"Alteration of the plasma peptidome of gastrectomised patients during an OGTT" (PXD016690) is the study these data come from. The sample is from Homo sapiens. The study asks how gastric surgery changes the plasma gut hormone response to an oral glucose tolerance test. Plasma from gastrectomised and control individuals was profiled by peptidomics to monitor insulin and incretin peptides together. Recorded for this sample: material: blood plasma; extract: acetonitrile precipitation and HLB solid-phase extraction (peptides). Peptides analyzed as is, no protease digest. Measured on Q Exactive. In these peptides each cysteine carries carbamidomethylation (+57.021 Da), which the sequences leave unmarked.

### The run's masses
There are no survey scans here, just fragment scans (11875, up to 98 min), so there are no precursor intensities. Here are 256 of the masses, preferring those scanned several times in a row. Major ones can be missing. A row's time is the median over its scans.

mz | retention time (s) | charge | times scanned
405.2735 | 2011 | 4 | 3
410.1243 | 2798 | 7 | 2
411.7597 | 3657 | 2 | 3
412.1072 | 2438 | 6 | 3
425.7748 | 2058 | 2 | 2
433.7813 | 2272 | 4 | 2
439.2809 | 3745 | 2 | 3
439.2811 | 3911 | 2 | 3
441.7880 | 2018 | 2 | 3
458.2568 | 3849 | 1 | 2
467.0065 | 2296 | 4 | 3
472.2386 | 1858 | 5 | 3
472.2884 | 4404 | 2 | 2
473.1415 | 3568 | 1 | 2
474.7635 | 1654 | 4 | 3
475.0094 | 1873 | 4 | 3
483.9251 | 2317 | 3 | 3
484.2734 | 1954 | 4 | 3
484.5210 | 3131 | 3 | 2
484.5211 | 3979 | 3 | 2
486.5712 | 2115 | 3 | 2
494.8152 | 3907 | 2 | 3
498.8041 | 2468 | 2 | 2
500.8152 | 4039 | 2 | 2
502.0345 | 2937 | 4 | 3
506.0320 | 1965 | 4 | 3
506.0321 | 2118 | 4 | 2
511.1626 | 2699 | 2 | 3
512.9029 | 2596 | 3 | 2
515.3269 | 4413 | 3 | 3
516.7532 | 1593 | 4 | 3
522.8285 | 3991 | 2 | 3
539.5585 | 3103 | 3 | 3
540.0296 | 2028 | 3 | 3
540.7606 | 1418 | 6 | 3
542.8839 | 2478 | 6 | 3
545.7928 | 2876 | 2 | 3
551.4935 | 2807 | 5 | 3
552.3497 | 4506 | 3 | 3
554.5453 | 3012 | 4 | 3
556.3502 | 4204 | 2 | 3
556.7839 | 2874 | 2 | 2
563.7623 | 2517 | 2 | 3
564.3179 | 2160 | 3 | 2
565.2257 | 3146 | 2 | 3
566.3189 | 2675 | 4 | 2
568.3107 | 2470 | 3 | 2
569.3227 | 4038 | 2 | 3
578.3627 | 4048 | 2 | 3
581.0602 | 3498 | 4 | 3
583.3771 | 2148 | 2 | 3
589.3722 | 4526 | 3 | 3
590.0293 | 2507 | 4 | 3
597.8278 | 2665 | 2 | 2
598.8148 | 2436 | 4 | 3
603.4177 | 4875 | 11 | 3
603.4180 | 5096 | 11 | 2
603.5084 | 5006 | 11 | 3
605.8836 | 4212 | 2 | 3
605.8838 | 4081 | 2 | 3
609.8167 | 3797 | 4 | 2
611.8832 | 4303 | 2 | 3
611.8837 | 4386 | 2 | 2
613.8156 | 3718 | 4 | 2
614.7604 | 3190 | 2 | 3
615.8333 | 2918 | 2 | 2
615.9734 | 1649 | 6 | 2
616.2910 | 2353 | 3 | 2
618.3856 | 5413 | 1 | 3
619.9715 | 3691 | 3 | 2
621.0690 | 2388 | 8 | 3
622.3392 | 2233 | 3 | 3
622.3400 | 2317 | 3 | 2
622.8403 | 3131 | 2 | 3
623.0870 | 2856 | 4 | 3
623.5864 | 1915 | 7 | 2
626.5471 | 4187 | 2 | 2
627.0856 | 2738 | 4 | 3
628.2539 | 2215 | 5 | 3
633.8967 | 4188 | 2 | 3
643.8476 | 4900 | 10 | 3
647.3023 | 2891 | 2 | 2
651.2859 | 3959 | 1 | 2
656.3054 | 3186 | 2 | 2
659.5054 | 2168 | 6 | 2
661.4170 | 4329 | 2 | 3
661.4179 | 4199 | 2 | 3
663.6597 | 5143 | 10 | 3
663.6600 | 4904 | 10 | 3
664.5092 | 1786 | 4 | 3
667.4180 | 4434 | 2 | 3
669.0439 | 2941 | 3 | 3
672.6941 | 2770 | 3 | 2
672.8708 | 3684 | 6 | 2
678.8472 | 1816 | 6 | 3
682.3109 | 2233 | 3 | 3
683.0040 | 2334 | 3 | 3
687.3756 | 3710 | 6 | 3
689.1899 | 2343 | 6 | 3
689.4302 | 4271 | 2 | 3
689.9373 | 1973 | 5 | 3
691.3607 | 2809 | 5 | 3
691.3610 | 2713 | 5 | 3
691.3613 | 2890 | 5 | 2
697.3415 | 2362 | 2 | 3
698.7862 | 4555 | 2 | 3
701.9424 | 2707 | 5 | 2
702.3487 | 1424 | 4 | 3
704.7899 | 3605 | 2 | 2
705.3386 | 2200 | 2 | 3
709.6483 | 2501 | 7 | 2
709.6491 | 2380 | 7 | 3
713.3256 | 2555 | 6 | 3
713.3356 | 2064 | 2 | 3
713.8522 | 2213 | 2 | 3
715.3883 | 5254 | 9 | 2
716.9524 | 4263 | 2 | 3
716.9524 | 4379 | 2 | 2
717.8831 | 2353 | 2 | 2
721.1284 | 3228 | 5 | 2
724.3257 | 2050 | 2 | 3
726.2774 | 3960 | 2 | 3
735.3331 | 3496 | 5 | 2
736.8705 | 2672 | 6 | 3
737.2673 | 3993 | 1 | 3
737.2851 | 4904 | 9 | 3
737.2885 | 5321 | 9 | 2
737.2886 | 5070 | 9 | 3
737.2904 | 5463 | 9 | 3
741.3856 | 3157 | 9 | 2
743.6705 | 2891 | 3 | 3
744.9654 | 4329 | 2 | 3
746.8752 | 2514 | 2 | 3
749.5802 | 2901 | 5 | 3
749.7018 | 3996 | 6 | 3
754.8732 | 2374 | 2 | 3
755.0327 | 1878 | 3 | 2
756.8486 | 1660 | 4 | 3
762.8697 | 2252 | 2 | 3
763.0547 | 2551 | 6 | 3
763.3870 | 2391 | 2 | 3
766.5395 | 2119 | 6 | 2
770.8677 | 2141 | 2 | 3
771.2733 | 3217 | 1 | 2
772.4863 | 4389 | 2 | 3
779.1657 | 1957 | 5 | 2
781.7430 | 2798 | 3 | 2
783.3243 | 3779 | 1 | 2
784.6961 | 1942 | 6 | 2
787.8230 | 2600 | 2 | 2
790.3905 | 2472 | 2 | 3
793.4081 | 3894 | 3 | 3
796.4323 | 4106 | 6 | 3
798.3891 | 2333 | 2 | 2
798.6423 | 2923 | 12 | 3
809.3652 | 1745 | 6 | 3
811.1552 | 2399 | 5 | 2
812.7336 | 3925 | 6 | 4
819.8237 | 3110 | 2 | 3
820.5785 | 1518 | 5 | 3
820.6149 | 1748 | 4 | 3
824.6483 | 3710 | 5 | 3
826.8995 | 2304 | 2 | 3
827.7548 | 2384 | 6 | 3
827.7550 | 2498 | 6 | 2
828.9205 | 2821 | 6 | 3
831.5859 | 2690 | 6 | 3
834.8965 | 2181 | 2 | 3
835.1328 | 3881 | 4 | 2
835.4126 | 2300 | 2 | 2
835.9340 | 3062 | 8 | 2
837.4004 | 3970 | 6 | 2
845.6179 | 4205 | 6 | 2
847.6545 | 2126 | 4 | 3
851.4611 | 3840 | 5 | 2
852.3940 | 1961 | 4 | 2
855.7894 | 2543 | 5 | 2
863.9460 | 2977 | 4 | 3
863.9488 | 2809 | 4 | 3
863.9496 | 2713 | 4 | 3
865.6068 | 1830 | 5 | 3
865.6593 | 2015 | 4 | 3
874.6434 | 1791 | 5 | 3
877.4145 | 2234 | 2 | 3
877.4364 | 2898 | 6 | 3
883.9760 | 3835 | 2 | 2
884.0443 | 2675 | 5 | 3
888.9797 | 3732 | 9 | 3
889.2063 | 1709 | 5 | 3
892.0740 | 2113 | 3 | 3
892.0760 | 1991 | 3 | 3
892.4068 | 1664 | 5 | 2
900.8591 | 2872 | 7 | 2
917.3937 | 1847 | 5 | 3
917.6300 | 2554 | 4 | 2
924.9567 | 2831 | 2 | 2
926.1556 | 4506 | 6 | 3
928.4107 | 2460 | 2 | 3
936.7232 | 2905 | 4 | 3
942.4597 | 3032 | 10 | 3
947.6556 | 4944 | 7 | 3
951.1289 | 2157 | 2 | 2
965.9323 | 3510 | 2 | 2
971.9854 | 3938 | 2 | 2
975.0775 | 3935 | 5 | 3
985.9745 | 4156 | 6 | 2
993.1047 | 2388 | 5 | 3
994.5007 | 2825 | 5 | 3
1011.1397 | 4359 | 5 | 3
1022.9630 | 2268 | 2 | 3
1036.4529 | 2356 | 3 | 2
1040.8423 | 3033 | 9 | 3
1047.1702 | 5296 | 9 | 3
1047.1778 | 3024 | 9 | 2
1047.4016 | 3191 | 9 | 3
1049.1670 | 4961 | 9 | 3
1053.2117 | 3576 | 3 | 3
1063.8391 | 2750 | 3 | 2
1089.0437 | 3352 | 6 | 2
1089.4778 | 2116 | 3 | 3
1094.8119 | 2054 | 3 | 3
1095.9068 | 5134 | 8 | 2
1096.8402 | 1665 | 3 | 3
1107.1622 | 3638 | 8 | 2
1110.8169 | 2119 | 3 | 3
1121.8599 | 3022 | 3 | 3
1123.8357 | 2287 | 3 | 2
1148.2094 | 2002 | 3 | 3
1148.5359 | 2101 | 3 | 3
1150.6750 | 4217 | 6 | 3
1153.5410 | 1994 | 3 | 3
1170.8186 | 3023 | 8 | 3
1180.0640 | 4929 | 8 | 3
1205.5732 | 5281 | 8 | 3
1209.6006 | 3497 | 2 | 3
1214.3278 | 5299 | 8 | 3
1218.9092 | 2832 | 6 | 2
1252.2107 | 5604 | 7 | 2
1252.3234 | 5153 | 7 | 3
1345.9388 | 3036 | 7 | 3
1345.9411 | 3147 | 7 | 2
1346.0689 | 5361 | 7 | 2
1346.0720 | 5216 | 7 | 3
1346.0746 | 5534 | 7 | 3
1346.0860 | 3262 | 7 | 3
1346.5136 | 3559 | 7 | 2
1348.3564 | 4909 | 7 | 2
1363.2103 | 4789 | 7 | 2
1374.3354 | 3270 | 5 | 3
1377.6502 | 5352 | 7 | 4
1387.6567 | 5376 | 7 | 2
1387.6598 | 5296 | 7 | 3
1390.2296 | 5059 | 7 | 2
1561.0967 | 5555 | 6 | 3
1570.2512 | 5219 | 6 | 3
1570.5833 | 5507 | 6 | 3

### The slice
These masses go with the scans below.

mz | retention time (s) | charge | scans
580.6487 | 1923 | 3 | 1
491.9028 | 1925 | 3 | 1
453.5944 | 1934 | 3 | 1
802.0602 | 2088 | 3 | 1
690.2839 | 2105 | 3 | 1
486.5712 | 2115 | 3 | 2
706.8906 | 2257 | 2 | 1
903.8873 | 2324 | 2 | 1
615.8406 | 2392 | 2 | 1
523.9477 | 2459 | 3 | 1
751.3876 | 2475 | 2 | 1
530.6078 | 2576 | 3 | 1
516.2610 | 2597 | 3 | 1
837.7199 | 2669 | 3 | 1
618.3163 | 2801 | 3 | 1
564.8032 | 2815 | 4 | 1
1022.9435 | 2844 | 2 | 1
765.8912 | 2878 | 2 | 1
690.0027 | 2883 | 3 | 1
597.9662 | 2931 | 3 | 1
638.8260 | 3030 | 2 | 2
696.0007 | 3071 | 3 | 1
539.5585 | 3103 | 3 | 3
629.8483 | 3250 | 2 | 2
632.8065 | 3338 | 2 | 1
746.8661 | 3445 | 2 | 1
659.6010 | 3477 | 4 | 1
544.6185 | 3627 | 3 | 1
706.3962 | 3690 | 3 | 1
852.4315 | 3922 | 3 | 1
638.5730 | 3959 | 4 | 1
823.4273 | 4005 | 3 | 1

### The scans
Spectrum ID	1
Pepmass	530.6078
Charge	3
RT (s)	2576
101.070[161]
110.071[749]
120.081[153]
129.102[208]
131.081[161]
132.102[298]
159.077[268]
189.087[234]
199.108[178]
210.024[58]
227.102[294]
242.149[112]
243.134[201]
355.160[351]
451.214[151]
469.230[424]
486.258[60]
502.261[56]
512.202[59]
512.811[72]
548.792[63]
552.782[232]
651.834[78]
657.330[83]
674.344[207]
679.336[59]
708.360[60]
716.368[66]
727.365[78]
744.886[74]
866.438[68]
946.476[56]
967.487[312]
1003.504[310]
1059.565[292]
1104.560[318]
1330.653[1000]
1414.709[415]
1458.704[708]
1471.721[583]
Peak labels:
- y1+, 132.102
- y4+, 486.258
- y11++, 716.368
- y12++, 744.886
- b2+, 159.077
- b8+, 967.487
- b9+, 1104.560
- b9++, 552.782
- b11+, 1330.653
- b12+, 1458.704
- y2-H2O+, 242.149
- y2-NH3+, 243.134
- y4-NH3+, 469.230
- y7-NH3+, 866.438
- y11-NH3+, 1414.709
- y12-NH3+, 1471.721
- a2+, 131.081
- internal PE-CO, 199.108
- internal PE, 227.102
- internal PEQ, 355.160
- imm(Q), 101.070
- imm(H), 110.071
- imm(F), 120.081
Likeliest peptide: TGTYRQLFHPEQL
Confidence: firm, 99%
Close rivals: -

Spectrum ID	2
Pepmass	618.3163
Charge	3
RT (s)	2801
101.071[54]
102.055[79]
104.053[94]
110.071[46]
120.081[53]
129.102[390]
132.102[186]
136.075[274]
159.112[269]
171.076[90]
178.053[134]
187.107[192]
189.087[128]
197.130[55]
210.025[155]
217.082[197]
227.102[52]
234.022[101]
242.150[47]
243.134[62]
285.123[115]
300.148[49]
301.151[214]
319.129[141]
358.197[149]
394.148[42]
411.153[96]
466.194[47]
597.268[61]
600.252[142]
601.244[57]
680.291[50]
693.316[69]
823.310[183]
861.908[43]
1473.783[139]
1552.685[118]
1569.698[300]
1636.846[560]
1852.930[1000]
Peak labels:
- y1+, 132.102
- y3+, 358.197
- y13+, 1473.783
- y14+, 1636.846
- b2+, 217.082
- b6+, 680.291
- y2-H2O+, 243.134
- a2+, 189.087
- parent+, 1852.930
- internal GKD, 301.151
- imm(E), 102.055
- imm(M), 104.053
- imm(Y), 136.075
Likeliest peptide: TDYGKDLMEKVKSPEL
Confidence: good, 90%
Close rivals: -

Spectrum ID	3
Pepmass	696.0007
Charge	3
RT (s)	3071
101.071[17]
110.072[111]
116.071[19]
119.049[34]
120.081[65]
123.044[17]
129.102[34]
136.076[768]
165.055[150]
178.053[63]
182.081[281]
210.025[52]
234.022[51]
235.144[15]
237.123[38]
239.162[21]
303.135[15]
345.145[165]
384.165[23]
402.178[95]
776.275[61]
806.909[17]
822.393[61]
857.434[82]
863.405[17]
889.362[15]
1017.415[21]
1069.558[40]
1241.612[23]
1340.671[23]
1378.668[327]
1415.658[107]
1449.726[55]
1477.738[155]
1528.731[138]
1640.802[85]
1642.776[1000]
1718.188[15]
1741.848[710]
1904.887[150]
Peak labels:
- y1+, 182.081
- y2+, 345.145
- y8+, 1069.558
- b3+, 402.178
- b7+, 776.275
- b8+, 889.362
- b9+, 1017.415
- b12+, 1415.658
- b13+, 1528.731
- b14+, 1642.776
- b15+, 1741.848
- b16+, 1904.887
- b3-H2O+, 384.165
- a2+, 237.123
- imm(Q), 101.071
- imm(H), 110.072
- imm(Y), 136.076
Likeliest peptide: TYHGDSDLQLERINVYY
Confidence: firm, 99%
Close rivals: -

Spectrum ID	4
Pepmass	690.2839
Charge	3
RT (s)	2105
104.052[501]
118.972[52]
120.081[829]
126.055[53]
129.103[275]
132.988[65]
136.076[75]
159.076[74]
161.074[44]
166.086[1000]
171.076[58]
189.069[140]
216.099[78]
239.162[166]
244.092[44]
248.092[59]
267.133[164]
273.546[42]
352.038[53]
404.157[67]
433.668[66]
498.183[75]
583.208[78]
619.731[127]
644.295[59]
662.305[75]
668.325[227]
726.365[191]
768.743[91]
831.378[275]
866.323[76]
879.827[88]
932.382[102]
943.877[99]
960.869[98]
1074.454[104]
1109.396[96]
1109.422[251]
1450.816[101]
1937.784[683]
Peak labels:
- y1+, 166.086
- y2+, 267.133
- y6+, 668.325
- y7+, 831.378
- y9+, 1074.454
- y17+, 1937.784
- b2+, 189.069
- b5+, 583.208
- b8+, 866.323
- b8++, 433.668
- b9++, 498.183
- b10+, 1109.422
- b11++, 619.731
- y16-NH3++, 932.382
- b17-NH3++, 943.877
- a2+, 161.074
- internal GT, 159.076
- internal EN-CO, 216.099
- internal EN, 244.092
- imm(M), 104.052
- imm(F), 120.081
- imm(Y), 136.076
Likeliest peptide: MGPCHGPEENEYKSEGTF
Confidence: firm, 99%
Close rivals: -

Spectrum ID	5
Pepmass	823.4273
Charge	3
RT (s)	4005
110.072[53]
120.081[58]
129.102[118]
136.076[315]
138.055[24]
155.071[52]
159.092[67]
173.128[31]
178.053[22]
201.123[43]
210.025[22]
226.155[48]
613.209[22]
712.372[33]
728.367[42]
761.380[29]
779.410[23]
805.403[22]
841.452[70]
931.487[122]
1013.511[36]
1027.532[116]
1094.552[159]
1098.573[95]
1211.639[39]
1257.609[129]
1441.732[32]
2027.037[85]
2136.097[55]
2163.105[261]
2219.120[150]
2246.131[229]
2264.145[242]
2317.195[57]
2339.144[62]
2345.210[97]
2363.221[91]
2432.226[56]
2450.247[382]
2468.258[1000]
Peak labels:
- y6+, 728.367
- y7+, 841.452
- y8+, 1027.532
- y9+, 1098.573
- y10+, 1211.639
- b2+, 226.155
- b7+, 761.380
- b9+, 931.487
- b10+, 1094.552
- b11+, 1257.609
- b13+, 1441.732
- b17++, 1013.511
- b18+, 2163.105
- b19+, 2264.145
- b20+, 2363.221
- b13-H2O++, 712.372
- b14-H2O++, 805.403
- b19-H2O+, 2246.131
- b20-H2O+, 2345.210
- parent+, 2468.258
- internal TV-CO, 173.128
- internal TV, 201.123
- imm(H), 110.072
- imm(Y), 136.076
- imm(W), 159.092
Likeliest peptide: KPGVYTDVAYYLAWIREHTVS
Confidence: firm, 99%
Close rivals: -

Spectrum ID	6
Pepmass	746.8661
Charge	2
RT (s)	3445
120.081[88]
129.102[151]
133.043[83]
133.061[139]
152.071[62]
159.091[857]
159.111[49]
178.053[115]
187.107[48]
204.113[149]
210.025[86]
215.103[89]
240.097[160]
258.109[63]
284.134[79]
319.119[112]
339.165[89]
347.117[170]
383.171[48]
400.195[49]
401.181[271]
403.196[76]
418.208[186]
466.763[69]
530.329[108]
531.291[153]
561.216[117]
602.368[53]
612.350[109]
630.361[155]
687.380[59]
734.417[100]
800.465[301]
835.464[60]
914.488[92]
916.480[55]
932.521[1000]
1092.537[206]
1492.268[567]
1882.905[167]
Peak labels:
- y1+, 133.061
- y5+, 530.329
- y7+, 734.417
- y8+, 835.464
- y9+, 932.521
- y9++, 466.763
- b2+, 215.103
- b3+, 401.181
- b4+, 561.216
- b3-H2O+, 383.171
- a2+, 187.107
- internal WC-CO, 319.119
- internal WC, 347.117
- internal PTGF, 403.196
- internal PTGFK, 531.291
- internal PTGFKV, 630.361
- imm(F), 120.081
- imm(C(cam)), 133.043
- imm(W), 159.091
Likeliest peptide: VDWCPTGFKVGIN
Confidence: firm, 99%
Close rivals: -

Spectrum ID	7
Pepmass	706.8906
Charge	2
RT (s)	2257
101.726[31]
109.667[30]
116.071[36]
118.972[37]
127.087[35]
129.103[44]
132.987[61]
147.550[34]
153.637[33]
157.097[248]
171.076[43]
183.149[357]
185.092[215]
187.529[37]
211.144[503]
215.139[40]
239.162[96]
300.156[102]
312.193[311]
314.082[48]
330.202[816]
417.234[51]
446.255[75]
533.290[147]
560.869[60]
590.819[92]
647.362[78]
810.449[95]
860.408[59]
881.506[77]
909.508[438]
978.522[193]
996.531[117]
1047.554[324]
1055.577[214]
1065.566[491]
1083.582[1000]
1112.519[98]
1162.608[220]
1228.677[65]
Peak labels:
- y3+, 330.202
- y4+, 417.234
- y12+, 1228.677
- b2+, 185.092
- b8+, 810.449
- b9+, 909.508
- b10+, 996.531
- b11+, 1083.582
- b12++, 590.819
- b13++, 647.362
- y2-H2O+, 215.139
- y3-H2O+, 312.193
- b9-H2O++, 446.255
- b10-H2O+, 978.522
- b11-H2O+, 1065.566
- b11-H2O++, 533.290
- b12-H2O+, 1162.608
- a2+, 157.097
- a11+, 1055.577
- internal PL-CO, 183.149
- internal PL, 211.144
Likeliest peptide: SPPVRTATVSSPLT
Confidence: firm, 99%
Close rivals: -

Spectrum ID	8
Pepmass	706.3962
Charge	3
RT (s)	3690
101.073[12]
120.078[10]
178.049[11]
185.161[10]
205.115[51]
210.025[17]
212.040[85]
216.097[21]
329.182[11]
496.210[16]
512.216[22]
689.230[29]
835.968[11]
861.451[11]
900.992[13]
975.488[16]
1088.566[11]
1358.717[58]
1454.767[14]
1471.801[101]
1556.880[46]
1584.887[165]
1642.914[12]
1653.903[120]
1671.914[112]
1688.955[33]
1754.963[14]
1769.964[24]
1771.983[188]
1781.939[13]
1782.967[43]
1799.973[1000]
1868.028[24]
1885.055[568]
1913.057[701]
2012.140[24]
Peak labels:
- b7+, 861.451
- b8+, 975.488
- b9+, 1088.566
- b11+, 1358.717
- b12+, 1471.801
- b13+, 1584.887
- b14+, 1671.914
- b15+, 1799.973
- b16+, 1913.057
- b17+, 2012.140
- b12-NH3+, 1454.767
- b14-H2O+, 1653.903
- a13+, 1556.880
- a15+, 1771.983
- a16+, 1885.055
- internal TN, 216.097
- internal TNL, 329.182
Likeliest peptide: IERPTYTNLNRLISQIVS
Confidence: firm, 99%
Close rivals: -

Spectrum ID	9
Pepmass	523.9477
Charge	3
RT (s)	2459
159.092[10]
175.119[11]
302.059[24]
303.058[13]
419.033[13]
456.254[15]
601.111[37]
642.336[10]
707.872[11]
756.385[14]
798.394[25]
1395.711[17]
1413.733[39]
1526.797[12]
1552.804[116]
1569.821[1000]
Peak labels:
- y1+, 175.119
- y11+, 1413.733
- b4+, 456.254
- b5+, 642.336
- b11+, 1395.711
- y6-NH3+, 798.394
- parent+, 1569.821
- imm(W), 159.092
Likeliest peptide: RGLEWLGRTYYR
Confidence: good, 90%
Close rivals: -

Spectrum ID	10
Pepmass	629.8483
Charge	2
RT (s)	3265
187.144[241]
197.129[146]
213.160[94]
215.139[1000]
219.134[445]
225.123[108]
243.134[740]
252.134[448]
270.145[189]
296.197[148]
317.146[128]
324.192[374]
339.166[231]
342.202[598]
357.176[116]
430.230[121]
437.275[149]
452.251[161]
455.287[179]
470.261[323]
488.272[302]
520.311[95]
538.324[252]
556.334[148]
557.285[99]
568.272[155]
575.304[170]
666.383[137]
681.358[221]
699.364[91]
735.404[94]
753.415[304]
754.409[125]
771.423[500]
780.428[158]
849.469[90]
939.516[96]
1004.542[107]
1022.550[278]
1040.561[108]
Peak labels:
- y2+, 219.134
- y5+, 488.272
- y6+, 575.304
- b2+, 243.134
- b3+, 342.202
- b4+, 455.287
- b5+, 556.334
- b7+, 771.423
- b9+, 939.516
- b10+, 1040.561
- y5-H2O+, 470.261
- b2-H2O+, 225.123
- b3-H2O+, 324.192
- b4-H2O+, 437.275
- b5-H2O+, 538.324
- b6-H2O+, 666.383
- b7-H2O+, 753.415
- b10-H2O+, 1022.550
- a2+, 215.139
- internal IV, 213.160
- internal PAT-H2O, 252.134
- internal PAT, 270.145
- internal TQS, 317.146
- internal SPAT, 357.176
- internal LTQS, 430.230
Likeliest peptide: EIVLTQSPATLS
Confidence: firm, 99%
Close rivals: -

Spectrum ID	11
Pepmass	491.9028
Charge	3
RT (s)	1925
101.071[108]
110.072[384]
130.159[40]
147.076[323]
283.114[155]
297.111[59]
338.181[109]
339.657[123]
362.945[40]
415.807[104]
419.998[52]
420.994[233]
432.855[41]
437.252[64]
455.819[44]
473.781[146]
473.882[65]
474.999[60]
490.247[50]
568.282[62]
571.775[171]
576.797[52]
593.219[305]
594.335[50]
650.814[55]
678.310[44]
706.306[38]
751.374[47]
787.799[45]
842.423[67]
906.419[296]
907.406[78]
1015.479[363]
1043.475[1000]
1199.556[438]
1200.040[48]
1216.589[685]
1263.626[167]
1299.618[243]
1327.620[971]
Peak labels:
- y2+, 147.076
- y6+, 568.282
- b4+, 593.219
- b4++, 297.111
- b5+, 706.306
- b7+, 906.419
- b8+, 1043.475
- b9++, 571.775
- b10+, 1199.556
- b11+, 1327.620
- y8-NH3+, 751.374
- b7-CH4SO+, 842.423
- b11-CH4SO+, 1263.626
- a8+, 1015.479
- internal SIH, 338.181
- internal SIHV, 437.252
- imm(Q), 101.071
- imm(H), 110.072
Likeliest peptide: M[Oxidation]RECISIHVGQAG
Confidence: firm, 99%
Close rivals: -

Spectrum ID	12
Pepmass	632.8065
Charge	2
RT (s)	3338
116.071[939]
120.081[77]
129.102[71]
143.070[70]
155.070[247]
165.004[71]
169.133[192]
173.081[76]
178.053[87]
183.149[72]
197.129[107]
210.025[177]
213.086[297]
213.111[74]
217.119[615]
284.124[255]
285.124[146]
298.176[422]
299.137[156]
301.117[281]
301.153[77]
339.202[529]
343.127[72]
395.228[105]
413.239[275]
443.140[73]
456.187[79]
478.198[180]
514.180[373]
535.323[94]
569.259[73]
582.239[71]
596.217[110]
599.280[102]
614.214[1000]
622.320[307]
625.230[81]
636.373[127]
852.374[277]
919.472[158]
Peak labels:
- y1+, 116.071
- y2+, 217.119
- y4+, 413.239
- b4+, 443.140
- b5+, 514.180
- b8+, 852.374
- y3-H2O+, 298.176
- y4-H2O+, 395.228
- y6-H2O+, 636.373
- internal PDA, 284.124
- internal PLQ, 339.202
- internal PLQPV, 535.323
- internal PDAPLQ, 622.320
Likeliest peptide: DDPDAPLQPVTP
Confidence: good, 90%
Close rivals: -

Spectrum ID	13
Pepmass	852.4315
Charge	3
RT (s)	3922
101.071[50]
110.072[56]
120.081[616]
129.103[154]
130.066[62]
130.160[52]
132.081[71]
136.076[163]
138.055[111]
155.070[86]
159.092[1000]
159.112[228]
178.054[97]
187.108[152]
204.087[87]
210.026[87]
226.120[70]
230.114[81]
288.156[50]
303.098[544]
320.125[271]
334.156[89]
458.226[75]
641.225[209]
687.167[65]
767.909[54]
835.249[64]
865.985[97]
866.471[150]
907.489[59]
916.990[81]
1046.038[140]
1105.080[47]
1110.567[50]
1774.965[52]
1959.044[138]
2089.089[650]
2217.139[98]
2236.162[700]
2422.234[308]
Peak labels:
- y2+, 320.125
- b2+, 187.108
- b3+, 288.156
- b14++, 767.909
- b16++, 865.985
- b19+, 2089.089
- b20+, 2236.162
- b21+, 2422.234
- b5-H2O+, 458.226
- b17-H2O++, 907.489
- a2+, 159.112
- internal TQ, 230.114
- internal FW, 334.156
- imm(Q), 101.071
- imm(F), 120.081
- imm(W), 159.092
Likeliest peptide: SVTSTFSKLREQLGPVTQEFWD
Confidence: good, 90%
Close rivals: -

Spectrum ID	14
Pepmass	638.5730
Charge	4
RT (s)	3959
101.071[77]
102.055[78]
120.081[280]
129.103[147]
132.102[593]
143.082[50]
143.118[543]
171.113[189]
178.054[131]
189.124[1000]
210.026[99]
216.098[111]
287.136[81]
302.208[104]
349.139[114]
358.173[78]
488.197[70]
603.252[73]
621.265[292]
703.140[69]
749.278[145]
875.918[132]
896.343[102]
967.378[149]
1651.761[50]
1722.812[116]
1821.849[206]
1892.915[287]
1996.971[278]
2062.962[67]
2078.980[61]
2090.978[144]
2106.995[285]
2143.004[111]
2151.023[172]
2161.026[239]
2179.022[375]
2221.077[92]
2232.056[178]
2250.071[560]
Peak labels:
- y1+, 132.102
- y2+, 189.124
- y3+, 302.208
- b4+, 488.197
- b6+, 749.278
- b7+, 896.343
- b8+, 967.378
- b14+, 1651.761
- b15++, 875.918
- b16+, 1821.849
- b17+, 1892.915
- b20+, 2179.022
- b21+, 2250.071
- y2-H2O+, 171.113
- b19-NH3+, 2090.978
- b20-H2O+, 2161.026
- b21-H2O+, 2232.056
- a20+, 2151.023
- internal AA, 143.082
- internal SQ, 216.098
- internal ASQ, 287.136
- internal AASQ, 358.173
- imm(Q), 101.071
- imm(E), 102.055
- imm(F), 120.081
Likeliest peptide: DDKETCFAEEGKKLVAASQAALGL
Confidence: firm, 99%
Close rivals: -

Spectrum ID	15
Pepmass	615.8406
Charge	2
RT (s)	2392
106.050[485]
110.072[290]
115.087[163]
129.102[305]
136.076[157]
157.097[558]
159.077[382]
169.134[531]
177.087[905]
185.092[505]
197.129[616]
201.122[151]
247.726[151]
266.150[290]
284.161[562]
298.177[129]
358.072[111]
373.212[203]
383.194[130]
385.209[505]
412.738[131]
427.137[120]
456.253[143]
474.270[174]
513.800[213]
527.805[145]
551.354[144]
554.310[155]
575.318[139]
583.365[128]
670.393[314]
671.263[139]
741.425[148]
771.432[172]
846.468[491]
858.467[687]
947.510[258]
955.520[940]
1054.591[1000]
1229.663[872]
Peak labels:
- y1+, 106.050
- y2+, 177.087
- y4+, 373.212
- y8+, 846.468
- y9+, 947.510
- y9++, 474.270
- b2+, 185.092
- b3+, 284.161
- b4+, 385.209
- b8+, 858.467
- b9+, 955.520
- b10+, 1054.591
- b10++, 527.805
- y2-H2O+, 159.077
- y5-H2O+, 456.253
- b3-H2O+, 266.150
- b11-H2O++, 554.310
- a2+, 157.097
- internal PV-CO, 169.134
- internal PV, 197.129
- internal VT, 201.122
- internal PVT, 298.177
- internal PVTPKF, 670.393
Likeliest peptide: SPVTPKFTPVAS
Confidence: firm, 99%
Close rivals: -

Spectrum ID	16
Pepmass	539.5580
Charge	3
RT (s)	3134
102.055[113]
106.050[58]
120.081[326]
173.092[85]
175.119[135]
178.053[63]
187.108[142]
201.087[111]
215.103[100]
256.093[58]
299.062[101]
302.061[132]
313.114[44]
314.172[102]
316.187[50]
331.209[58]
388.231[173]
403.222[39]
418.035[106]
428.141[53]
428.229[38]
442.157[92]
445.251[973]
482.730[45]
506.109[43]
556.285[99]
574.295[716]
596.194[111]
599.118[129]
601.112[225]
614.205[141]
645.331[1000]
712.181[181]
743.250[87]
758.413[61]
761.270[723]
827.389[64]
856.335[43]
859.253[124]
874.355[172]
Peak labels:
- y1+, 106.050
- b4+, 428.229
- b5+, 556.285
- imm(F), 120.081
Likeliest peptide: KNQGQCGSCWAFSS
Confidence: tentative, 60%
Close rivals: something else, tentative, 40%

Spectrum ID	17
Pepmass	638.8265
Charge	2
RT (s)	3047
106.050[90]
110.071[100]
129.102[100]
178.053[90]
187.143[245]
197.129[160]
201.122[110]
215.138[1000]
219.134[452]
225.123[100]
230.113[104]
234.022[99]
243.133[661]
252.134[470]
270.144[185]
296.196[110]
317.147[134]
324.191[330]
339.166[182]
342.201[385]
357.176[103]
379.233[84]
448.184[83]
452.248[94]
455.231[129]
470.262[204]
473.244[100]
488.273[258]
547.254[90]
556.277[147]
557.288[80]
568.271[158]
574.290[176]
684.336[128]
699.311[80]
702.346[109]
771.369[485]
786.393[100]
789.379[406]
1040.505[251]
Peak labels:
- y1+, 106.050
- y2+, 219.134
- y5+, 488.273
- b2+, 243.133
- b3+, 342.201
- b4+, 473.244
- b5+, 574.290
- b6+, 702.346
- b7+, 789.379
- y2-H2O+, 201.122
- y5-H2O+, 470.262
- y6-H2O+, 557.288
- y8-H2O+, 786.393
- b2-H2O+, 225.123
- b3-H2O+, 324.191
- b4-H2O+, 455.231
- b5-H2O+, 556.277
- b6-H2O+, 684.336
- b7-H2O+, 771.369
- b10-H2O+, 1040.505
- a2+, 215.138
- internal TQ, 230.113
- internal PAT-H2O, 252.134
- internal PAT, 270.144
- internal TQS, 317.147
- internal SPAT, 357.176
- internal MTQS, 448.184
Likeliest peptide: EIVMTQSPATLS
Confidence: firm, 99%
Close rivals: -

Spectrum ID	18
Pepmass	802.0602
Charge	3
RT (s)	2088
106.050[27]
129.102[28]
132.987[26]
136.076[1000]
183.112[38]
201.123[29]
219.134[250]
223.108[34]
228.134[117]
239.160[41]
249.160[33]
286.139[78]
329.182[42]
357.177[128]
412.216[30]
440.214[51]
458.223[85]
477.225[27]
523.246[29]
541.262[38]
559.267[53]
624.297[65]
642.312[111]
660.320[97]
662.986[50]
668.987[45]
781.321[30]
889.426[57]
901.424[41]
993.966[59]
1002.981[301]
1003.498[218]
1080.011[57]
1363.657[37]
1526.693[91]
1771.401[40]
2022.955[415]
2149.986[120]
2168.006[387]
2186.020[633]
Peak labels:
- y1+, 106.050
- y2+, 219.134
- b3+, 228.134
- b4+, 357.177
- b5+, 458.223
- b6+, 559.267
- b7+, 660.320
- b17++, 889.426
- b20+, 2022.955
- b21+, 2186.020
- y2-H2O+, 201.123
- y20-H2O++, 1080.011
- b5-H2O+, 440.214
- b6-H2O+, 541.262
- b7-H2O+, 642.312
- b20-H2O++, 1002.981
- b21-H2O+, 2168.006
- a4+, 329.182
- internal GVE, 286.139
- imm(Y), 136.076
Likeliest peptide: AGVETTTPSKQSNNKYAASSYLS
Confidence: good, 90%
Close rivals: -

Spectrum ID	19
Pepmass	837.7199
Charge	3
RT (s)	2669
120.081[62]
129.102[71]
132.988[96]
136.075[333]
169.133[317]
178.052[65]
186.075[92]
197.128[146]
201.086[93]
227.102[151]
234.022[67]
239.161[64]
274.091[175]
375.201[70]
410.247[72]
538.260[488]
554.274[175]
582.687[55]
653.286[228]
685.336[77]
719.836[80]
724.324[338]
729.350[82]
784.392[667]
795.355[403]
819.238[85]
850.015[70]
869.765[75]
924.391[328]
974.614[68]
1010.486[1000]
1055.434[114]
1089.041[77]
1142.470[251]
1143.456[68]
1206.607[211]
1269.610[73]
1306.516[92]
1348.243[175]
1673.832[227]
Peak labels:
- y3+, 375.201
- y4+, 538.260
- y5+, 653.286
- y6+, 724.324
- y7+, 795.355
- y8+, 924.391
- y9+, 1055.434
- y10+, 1142.470
- b4+, 410.247
- b8+, 784.392
- b10+, 1010.486
- b11++, 554.274
- b12+, 1206.607
- b13++, 685.336
- y2-H2O+, 201.086
- internal PV-CO, 169.133
- internal PV, 197.128
- internal EP, 227.102
- imm(Y), 136.075
Likeliest peptide: RGPVSGTEPEPVYSMEAADYREA
Confidence: firm, 99%
Close rivals: -

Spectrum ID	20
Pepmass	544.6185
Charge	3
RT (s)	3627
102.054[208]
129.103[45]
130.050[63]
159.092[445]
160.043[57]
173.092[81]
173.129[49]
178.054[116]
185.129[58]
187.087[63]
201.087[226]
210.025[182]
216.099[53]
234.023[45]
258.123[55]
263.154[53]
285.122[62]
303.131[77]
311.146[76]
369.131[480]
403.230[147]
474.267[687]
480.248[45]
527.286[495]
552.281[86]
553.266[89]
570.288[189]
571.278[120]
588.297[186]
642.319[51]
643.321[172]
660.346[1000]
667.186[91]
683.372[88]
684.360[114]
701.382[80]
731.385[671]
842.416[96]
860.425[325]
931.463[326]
Peak labels:
- y3+, 403.230
- y4+, 474.267
- y5+, 660.346
- y6+, 731.385
- y7+, 860.425
- y8+, 931.463
- b6+, 588.297
- b7+, 701.382
- y5-NH3+, 643.321
- y7-H2O+, 842.416
- b6-H2O+, 570.288
- b7-H2O+, 683.372
- b7-NH3+, 684.360
- a2+, 173.129
- internal TA, 173.092
- internal AI, 185.129
- internal AE, 201.087
- internal NT, 216.099
- internal AW, 258.123
- internal SNT, 303.131
- imm(E), 102.054
- imm(W), 159.092
Likeliest peptide: LSNTTAIAEAWARLD
Confidence: firm, 99%
Close rivals: -

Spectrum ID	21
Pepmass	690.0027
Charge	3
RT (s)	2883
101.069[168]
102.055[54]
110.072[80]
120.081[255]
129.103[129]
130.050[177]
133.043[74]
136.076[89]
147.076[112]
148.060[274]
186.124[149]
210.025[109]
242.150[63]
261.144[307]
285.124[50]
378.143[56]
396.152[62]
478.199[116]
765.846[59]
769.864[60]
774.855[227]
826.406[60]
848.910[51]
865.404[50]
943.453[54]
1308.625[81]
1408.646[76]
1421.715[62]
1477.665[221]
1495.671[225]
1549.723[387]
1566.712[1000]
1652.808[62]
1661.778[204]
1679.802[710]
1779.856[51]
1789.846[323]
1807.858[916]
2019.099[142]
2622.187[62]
Peak labels:
- y1+, 148.060
- y2+, 261.144
- b3+, 396.152
- b8+, 865.404
- b14+, 1408.646
- b15+, 1495.671
- b16+, 1566.712
- b17+, 1679.802
- b18+, 1807.858
- y1-H2O+, 130.050
- b3-H2O+, 378.143
- b15-H2O+, 1477.665
- b16-H2O++, 774.855
- b17-H2O+, 1661.778
- b18-H2O+, 1789.846
- a1+, 102.055
- a18+, 1779.856
- internal LQ, 242.150
- imm(Q), 101.069
- imm(H), 110.072
Likeliest peptide: EEHGIDLAGSDRGASALQLE
Confidence: good, 90%
Close rivals: -

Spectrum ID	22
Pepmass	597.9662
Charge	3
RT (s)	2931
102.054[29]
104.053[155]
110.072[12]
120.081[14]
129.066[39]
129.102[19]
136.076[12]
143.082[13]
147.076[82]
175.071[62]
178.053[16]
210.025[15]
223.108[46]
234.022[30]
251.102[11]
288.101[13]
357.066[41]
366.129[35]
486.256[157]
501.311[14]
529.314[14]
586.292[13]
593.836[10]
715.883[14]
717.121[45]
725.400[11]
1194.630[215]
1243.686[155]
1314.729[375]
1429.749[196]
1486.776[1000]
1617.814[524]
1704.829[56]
Peak labels:
- y9++, 529.314
- y10++, 593.836
- y11+, 1243.686
- y12+, 1314.729
- y13+, 1429.749
- y14+, 1486.776
- y15+, 1617.814
- y16+, 1704.829
- b2+, 175.071
- b3-H2O+, 288.101
- a2+, 147.076
- internal AG, 129.066
- imm(E), 102.054
- imm(M), 104.053
Likeliest peptide: SSMGDAGEMVRQARILA
Confidence: firm, 99%
Close rivals: -

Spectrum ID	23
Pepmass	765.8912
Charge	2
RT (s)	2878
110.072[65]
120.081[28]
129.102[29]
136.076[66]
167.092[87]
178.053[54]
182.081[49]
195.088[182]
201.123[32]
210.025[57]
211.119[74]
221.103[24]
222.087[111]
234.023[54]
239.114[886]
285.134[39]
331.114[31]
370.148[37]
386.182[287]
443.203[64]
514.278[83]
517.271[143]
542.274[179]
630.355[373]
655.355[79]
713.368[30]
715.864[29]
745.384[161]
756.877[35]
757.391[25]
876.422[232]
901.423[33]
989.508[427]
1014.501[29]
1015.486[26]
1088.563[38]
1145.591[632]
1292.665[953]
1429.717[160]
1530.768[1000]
Peak labels:
- y5+, 517.271
- y6+, 630.355
- y7+, 745.384
- y8+, 876.422
- y9+, 989.508
- y11+, 1145.591
- y12+, 1292.665
- y13+, 1429.717
- b2+, 239.114
- b3+, 386.182
- b4+, 443.203
- b5+, 542.274
- b6+, 655.355
- b8+, 901.423
- b9+, 1014.501
- b13++, 713.368
- b2-H2O+, 221.103
- a2+, 211.119
- a5+, 514.278
- parent-H2O++, 756.877
- parent+, 1530.768
- internal HF, 285.134
- imm(H), 110.072
- imm(F), 120.081
Likeliest peptide: THFGVLMDLPRSAS
Confidence: firm, 99%
Close rivals: -

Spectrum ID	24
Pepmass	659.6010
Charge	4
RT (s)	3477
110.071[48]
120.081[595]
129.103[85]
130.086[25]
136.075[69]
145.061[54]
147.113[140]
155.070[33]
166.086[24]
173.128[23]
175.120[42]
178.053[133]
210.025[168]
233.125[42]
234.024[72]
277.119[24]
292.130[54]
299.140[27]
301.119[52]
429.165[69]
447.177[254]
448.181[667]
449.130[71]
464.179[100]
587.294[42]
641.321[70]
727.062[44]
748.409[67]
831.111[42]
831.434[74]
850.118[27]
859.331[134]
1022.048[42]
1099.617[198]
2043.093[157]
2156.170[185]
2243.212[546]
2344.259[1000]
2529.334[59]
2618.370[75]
Peak labels:
- y1+, 166.086
- y9+, 1099.617
- y17+, 2043.093
- y17++, 1022.048
- y18+, 2156.170
- y19+, 2243.212
- y19+++, 748.409
- y20+, 2344.259
- y21+++, 831.111
- y22+++, 850.118
- b2+, 145.061
- b3+, 292.130
- y2-H2O+, 277.119
- imm(F), 120.081
- imm(Y), 136.075
Likeliest peptide: SGFTSLLMERLSVDYGKKSKLEF
Confidence: good, 90%
Close rivals: -

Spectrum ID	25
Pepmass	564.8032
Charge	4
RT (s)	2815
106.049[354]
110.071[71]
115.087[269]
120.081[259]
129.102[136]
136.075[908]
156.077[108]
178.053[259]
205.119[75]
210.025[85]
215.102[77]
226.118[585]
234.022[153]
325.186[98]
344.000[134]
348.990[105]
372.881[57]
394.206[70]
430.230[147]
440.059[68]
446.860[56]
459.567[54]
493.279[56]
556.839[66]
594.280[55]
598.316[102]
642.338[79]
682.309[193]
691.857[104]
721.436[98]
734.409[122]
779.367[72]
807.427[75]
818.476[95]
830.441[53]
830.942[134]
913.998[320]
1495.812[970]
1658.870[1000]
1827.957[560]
Peak labels:
- y1+, 106.049
- y2+, 205.119
- y4+, 430.230
- y6+, 598.316
- b2+, 215.102
- b12++, 691.857
- b13+, 1495.812
- b14+, 1658.870
- b16++, 913.998
- internal PQ, 226.118
- internal PQV, 325.186
- internal PAPQ, 394.206
- internal PAPQV, 493.279
- imm(F), 120.081
- imm(Y), 136.075
Likeliest peptide: VDYGKKSKLEFSIYPAPQVS
Confidence: good, 90%
Close rivals: -

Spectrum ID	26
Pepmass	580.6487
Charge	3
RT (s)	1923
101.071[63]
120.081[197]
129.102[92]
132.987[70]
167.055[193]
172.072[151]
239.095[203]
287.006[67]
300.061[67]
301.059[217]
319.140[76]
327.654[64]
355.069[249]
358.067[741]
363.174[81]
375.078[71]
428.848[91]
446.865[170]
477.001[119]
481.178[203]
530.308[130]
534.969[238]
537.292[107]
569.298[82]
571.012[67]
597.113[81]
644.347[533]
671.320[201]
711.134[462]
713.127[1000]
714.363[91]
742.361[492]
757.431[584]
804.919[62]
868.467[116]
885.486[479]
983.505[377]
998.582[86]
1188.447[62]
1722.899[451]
Peak labels:
- y4+, 530.308
- y5+, 644.347
- y6+, 757.431
- y7+, 885.486
- y8+, 998.582
- b2+, 172.072
- b3+, 319.140
- b6+, 671.320
- b7+, 742.361
- b9+, 983.505
- b14++, 804.919
- y7-NH3+, 868.467
- b6-NH3++, 327.654
- b7-NH3++, 363.174
- a7+, 714.363
- imm(Q), 101.071
- imm(F), 120.081
Likeliest peptide: NGFKSHALQLNNRQI
Confidence: firm, 99%
Close rivals: -

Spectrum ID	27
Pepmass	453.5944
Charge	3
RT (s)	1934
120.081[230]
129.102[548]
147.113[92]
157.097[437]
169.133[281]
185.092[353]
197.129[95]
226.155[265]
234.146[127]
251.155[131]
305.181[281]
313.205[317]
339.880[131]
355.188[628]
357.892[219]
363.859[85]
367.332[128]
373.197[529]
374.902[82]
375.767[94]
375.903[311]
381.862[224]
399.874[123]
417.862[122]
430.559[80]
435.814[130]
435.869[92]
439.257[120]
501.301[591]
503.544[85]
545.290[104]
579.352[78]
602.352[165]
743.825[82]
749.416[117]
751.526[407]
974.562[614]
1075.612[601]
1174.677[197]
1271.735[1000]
Against scan 15, this peptide measures about 128.09 Da heavier. The peaks in common include that scan's b2+. Shifted by that mass: scan 15's y1+ to 234.146 (y2+ here), y2+ to 305.181 (y3+ here), y4+ to 501.301 (y5+ here), y8+ to 974.562 (y9+ here), y9+ to 1075.612 (y10+ here).
Peak labels:
- y1+, 147.113
- y2+, 234.146
- y3+, 305.181
- y5+, 501.301
- y5++, 251.155
- y6+, 602.352
- y7+, 749.416
- y8++, 439.257
- y9+, 974.562
- y10+, 1075.612
- y11+, 1174.677
- y12+, 1271.735
- b2+, 185.092
- y1-H2O+, 129.102
- a2+, 157.097
- internal PV-CO, 169.133
- internal PV, 197.129
- internal PK, 226.155
- imm(F), 120.081
Likeliest peptide: SPVTPKFTPVASK
Confidence: firm, 99%
Close rivals: -

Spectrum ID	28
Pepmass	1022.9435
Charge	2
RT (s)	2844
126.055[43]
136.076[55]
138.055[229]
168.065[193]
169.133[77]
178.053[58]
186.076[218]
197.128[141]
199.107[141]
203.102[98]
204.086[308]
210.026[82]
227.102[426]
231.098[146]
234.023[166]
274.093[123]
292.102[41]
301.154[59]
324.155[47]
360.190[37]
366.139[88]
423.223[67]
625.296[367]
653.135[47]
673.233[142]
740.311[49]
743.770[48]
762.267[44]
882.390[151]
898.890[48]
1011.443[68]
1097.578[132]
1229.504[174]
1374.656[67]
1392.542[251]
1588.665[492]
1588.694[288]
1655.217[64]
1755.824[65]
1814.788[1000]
Peak labels:
- y5+, 625.296
- y6+, 740.311
- y8+, 882.390
- y9+, 1011.443
- y11+, 1229.504
- y14+, 1588.694
- y16+, 1814.788
- b2+, 231.098
- y16-H2O++, 898.890
- a2+, 203.102
- internal PEP, 324.155
- internal PVY, 360.190
- internal PEPV, 423.223
- imm(Y), 136.076
Likeliest peptide: TEPEPVYSMEAADYREAS
Confidence: good, 90%
Close rivals: -

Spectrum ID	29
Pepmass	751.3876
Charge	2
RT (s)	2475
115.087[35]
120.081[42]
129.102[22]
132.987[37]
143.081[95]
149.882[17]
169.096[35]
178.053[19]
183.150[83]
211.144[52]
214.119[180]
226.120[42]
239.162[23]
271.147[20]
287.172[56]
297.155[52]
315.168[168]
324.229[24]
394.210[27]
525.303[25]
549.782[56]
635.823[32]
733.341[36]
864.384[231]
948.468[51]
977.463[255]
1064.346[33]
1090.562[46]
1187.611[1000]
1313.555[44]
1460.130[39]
Peak labels:
- y7+, 733.341
- y8+, 864.384
- y9+, 977.463
- y10+, 1090.562
- y11+, 1187.611
- b2+, 143.081
- b3+, 214.119
- b4+, 315.168
- b6+, 525.303
- y12-H2O++, 635.823
- b4-H2O+, 297.155
- b5-H2O+, 394.210
- a2+, 115.087
- a4+, 287.172
- internal PI-CO, 183.150
- internal PI, 211.144
- internal PII, 324.229
Likeliest peptide: AAATPIIMSRSPTDA
Confidence: firm, 99%
Close rivals: -

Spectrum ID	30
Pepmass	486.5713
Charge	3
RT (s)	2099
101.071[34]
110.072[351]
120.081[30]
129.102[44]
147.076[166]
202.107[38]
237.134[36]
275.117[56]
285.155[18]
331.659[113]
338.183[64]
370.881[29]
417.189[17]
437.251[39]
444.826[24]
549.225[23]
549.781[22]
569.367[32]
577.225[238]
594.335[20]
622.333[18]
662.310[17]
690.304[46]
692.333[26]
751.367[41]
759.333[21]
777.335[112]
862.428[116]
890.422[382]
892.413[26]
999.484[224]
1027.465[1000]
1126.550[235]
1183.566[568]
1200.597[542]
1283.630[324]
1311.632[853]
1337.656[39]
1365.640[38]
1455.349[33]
Compared with scan 11, this peptide measures about 15.99 Da lighter. Recurring here: scan 11's y2+. Moved by the same mass: scan 11's b4+ to 577.225, b5+ to 690.304, b7+ to 890.422, b8+ to 1027.465, b10+ to 1183.566.
Peak labels:
- y2+, 147.076
- b3+, 417.189
- b4+, 577.225
- b5+, 690.304
- b6+, 777.335
- b7+, 890.422
- b8+, 1027.465
- b9+, 1126.550
- b10+, 1183.566
- b11+, 1311.632
- y8-NH3+, 751.367
- b6-H2O+, 759.333
- b12-NH3+, 1365.640
- a4+, 549.225
- a5+, 662.310
- a7+, 862.428
- a8+, 999.484
- a11+, 1283.630
- internal HV, 237.134
- internal VGQ, 285.155
- internal SIH, 338.183
- internal SIHV, 437.251
- imm(Q), 101.071
- imm(H), 110.072
Likeliest peptide: MRECISIHVGQAG
Confidence: firm, 99%
Close rivals: -

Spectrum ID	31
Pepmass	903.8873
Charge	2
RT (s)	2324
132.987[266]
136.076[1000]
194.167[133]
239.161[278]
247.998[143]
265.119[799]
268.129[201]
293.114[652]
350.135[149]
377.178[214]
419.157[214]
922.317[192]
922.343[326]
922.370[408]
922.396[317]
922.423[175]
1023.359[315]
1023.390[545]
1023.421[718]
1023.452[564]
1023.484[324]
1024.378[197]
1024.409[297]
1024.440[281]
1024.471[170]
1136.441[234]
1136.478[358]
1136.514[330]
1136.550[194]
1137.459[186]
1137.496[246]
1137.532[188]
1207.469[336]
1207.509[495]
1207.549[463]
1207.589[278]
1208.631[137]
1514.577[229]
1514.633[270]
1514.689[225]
Peak labels:
- y3+, 377.178
- y8+, 922.370
- y9+, 1023.421
- y10+, 1136.514
- y11+, 1207.549
- b2+, 293.114
- b3+, 350.135
- b4-H2O+, 419.157
- a2+, 265.119
- imm(Y), 136.076
Likeliest peptide: YEGSYALTSEEAERSD
Confidence: good, 90%
Close rivals: -

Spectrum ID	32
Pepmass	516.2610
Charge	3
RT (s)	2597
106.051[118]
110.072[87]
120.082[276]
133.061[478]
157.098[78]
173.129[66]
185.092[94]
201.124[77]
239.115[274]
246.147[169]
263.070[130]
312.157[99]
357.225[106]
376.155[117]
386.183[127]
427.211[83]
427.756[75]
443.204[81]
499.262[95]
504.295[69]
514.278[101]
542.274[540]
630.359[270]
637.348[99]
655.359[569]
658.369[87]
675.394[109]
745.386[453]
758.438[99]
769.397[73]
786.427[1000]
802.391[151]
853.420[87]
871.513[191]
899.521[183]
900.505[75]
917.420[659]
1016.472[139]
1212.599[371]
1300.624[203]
Relative to scan 23, the neutral mass is about 15.99 Da heavier. Recurring here: that scan's b2+, b3+, b4+, b5+, b6+, y6+ and y7+. Shifted by that mass: that scan's b8+ to 917.420.
Peak labels:
- y1+, 106.051
- y6+, 630.359
- y7+, 745.386
- b2+, 239.115
- b3+, 386.183
- b4+, 443.204
- b5+, 542.274
- b6+, 655.359
- b7+, 802.391
- b8+, 917.420
- y5-H2O+, 499.262
- b6-H2O+, 637.348
- b8-CH4SO+, 853.420
- a5+, 514.278
- internal GV, 157.098
- internal M[Oxidation]D, 263.070
- internal LM[Oxidation]D, 376.155
- imm(H), 110.072
- imm(F), 120.082
Likeliest peptide: THFGVLM[Oxidation]DLPRSAS
Confidence: firm, 99%
Close rivals: -

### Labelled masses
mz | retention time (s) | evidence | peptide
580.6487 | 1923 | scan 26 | NGFKSHALQLNNRQI
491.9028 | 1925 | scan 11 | M[Oxidation]RECISIHVGQAG
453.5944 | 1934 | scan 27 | SPVTPKFTPVASK
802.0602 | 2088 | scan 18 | AGVETTTPSKQSNNKYAASSYLS
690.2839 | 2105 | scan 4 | MGPCHGPEENEYKSEGTF
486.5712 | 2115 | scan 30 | MRECISIHVGQAG
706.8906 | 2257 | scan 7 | SPPVRTATVSSPLT
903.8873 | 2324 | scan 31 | YEGSYALTSEEAERSD
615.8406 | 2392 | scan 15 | SPVTPKFTPVAS
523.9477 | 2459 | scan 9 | RGLEWLGRTYYR
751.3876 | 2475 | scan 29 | AAATPIIMSRSPTDA
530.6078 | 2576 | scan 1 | TGTYRQLFHPEQL
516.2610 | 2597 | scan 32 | THFGVLM[Oxidation]DLPRSAS
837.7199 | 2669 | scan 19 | RGPVSGTEPEPVYSMEAADYREA
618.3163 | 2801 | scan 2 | TDYGKDLMEKVKSPEL
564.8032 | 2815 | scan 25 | VDYGKKSKLEFSIYPAPQVS
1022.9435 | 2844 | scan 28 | TEPEPVYSMEAADYREAS
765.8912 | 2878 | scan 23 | THFGVLMDLPRSAS
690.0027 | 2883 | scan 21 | EEHGIDLAGSDRGASALQLE
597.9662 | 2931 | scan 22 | SSMGDAGEMVRQARILA
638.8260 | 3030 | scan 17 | EIVMTQSPATLS
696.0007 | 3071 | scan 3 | TYHGDSDLQLERINVYY
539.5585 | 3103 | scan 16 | KNQGQCGSCWAFSS (uncertain)
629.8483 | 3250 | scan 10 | EIVLTQSPATLS
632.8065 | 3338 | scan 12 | DDPDAPLQPVTP
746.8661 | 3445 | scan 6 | VDWCPTGFKVGIN
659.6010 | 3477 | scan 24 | SGFTSLLMERLSVDYGKKSKLEF
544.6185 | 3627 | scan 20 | LSNTTAIAEAWARLD
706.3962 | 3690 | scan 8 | IERPTYTNLNRLISQIVS
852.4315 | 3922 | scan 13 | SVTSTFSKLREQLGPVTQEFWD
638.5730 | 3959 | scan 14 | DDKETCFAEEGKKLVAASQAALGL
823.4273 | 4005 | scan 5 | KPGVYTDVAYYLAWIREHTVS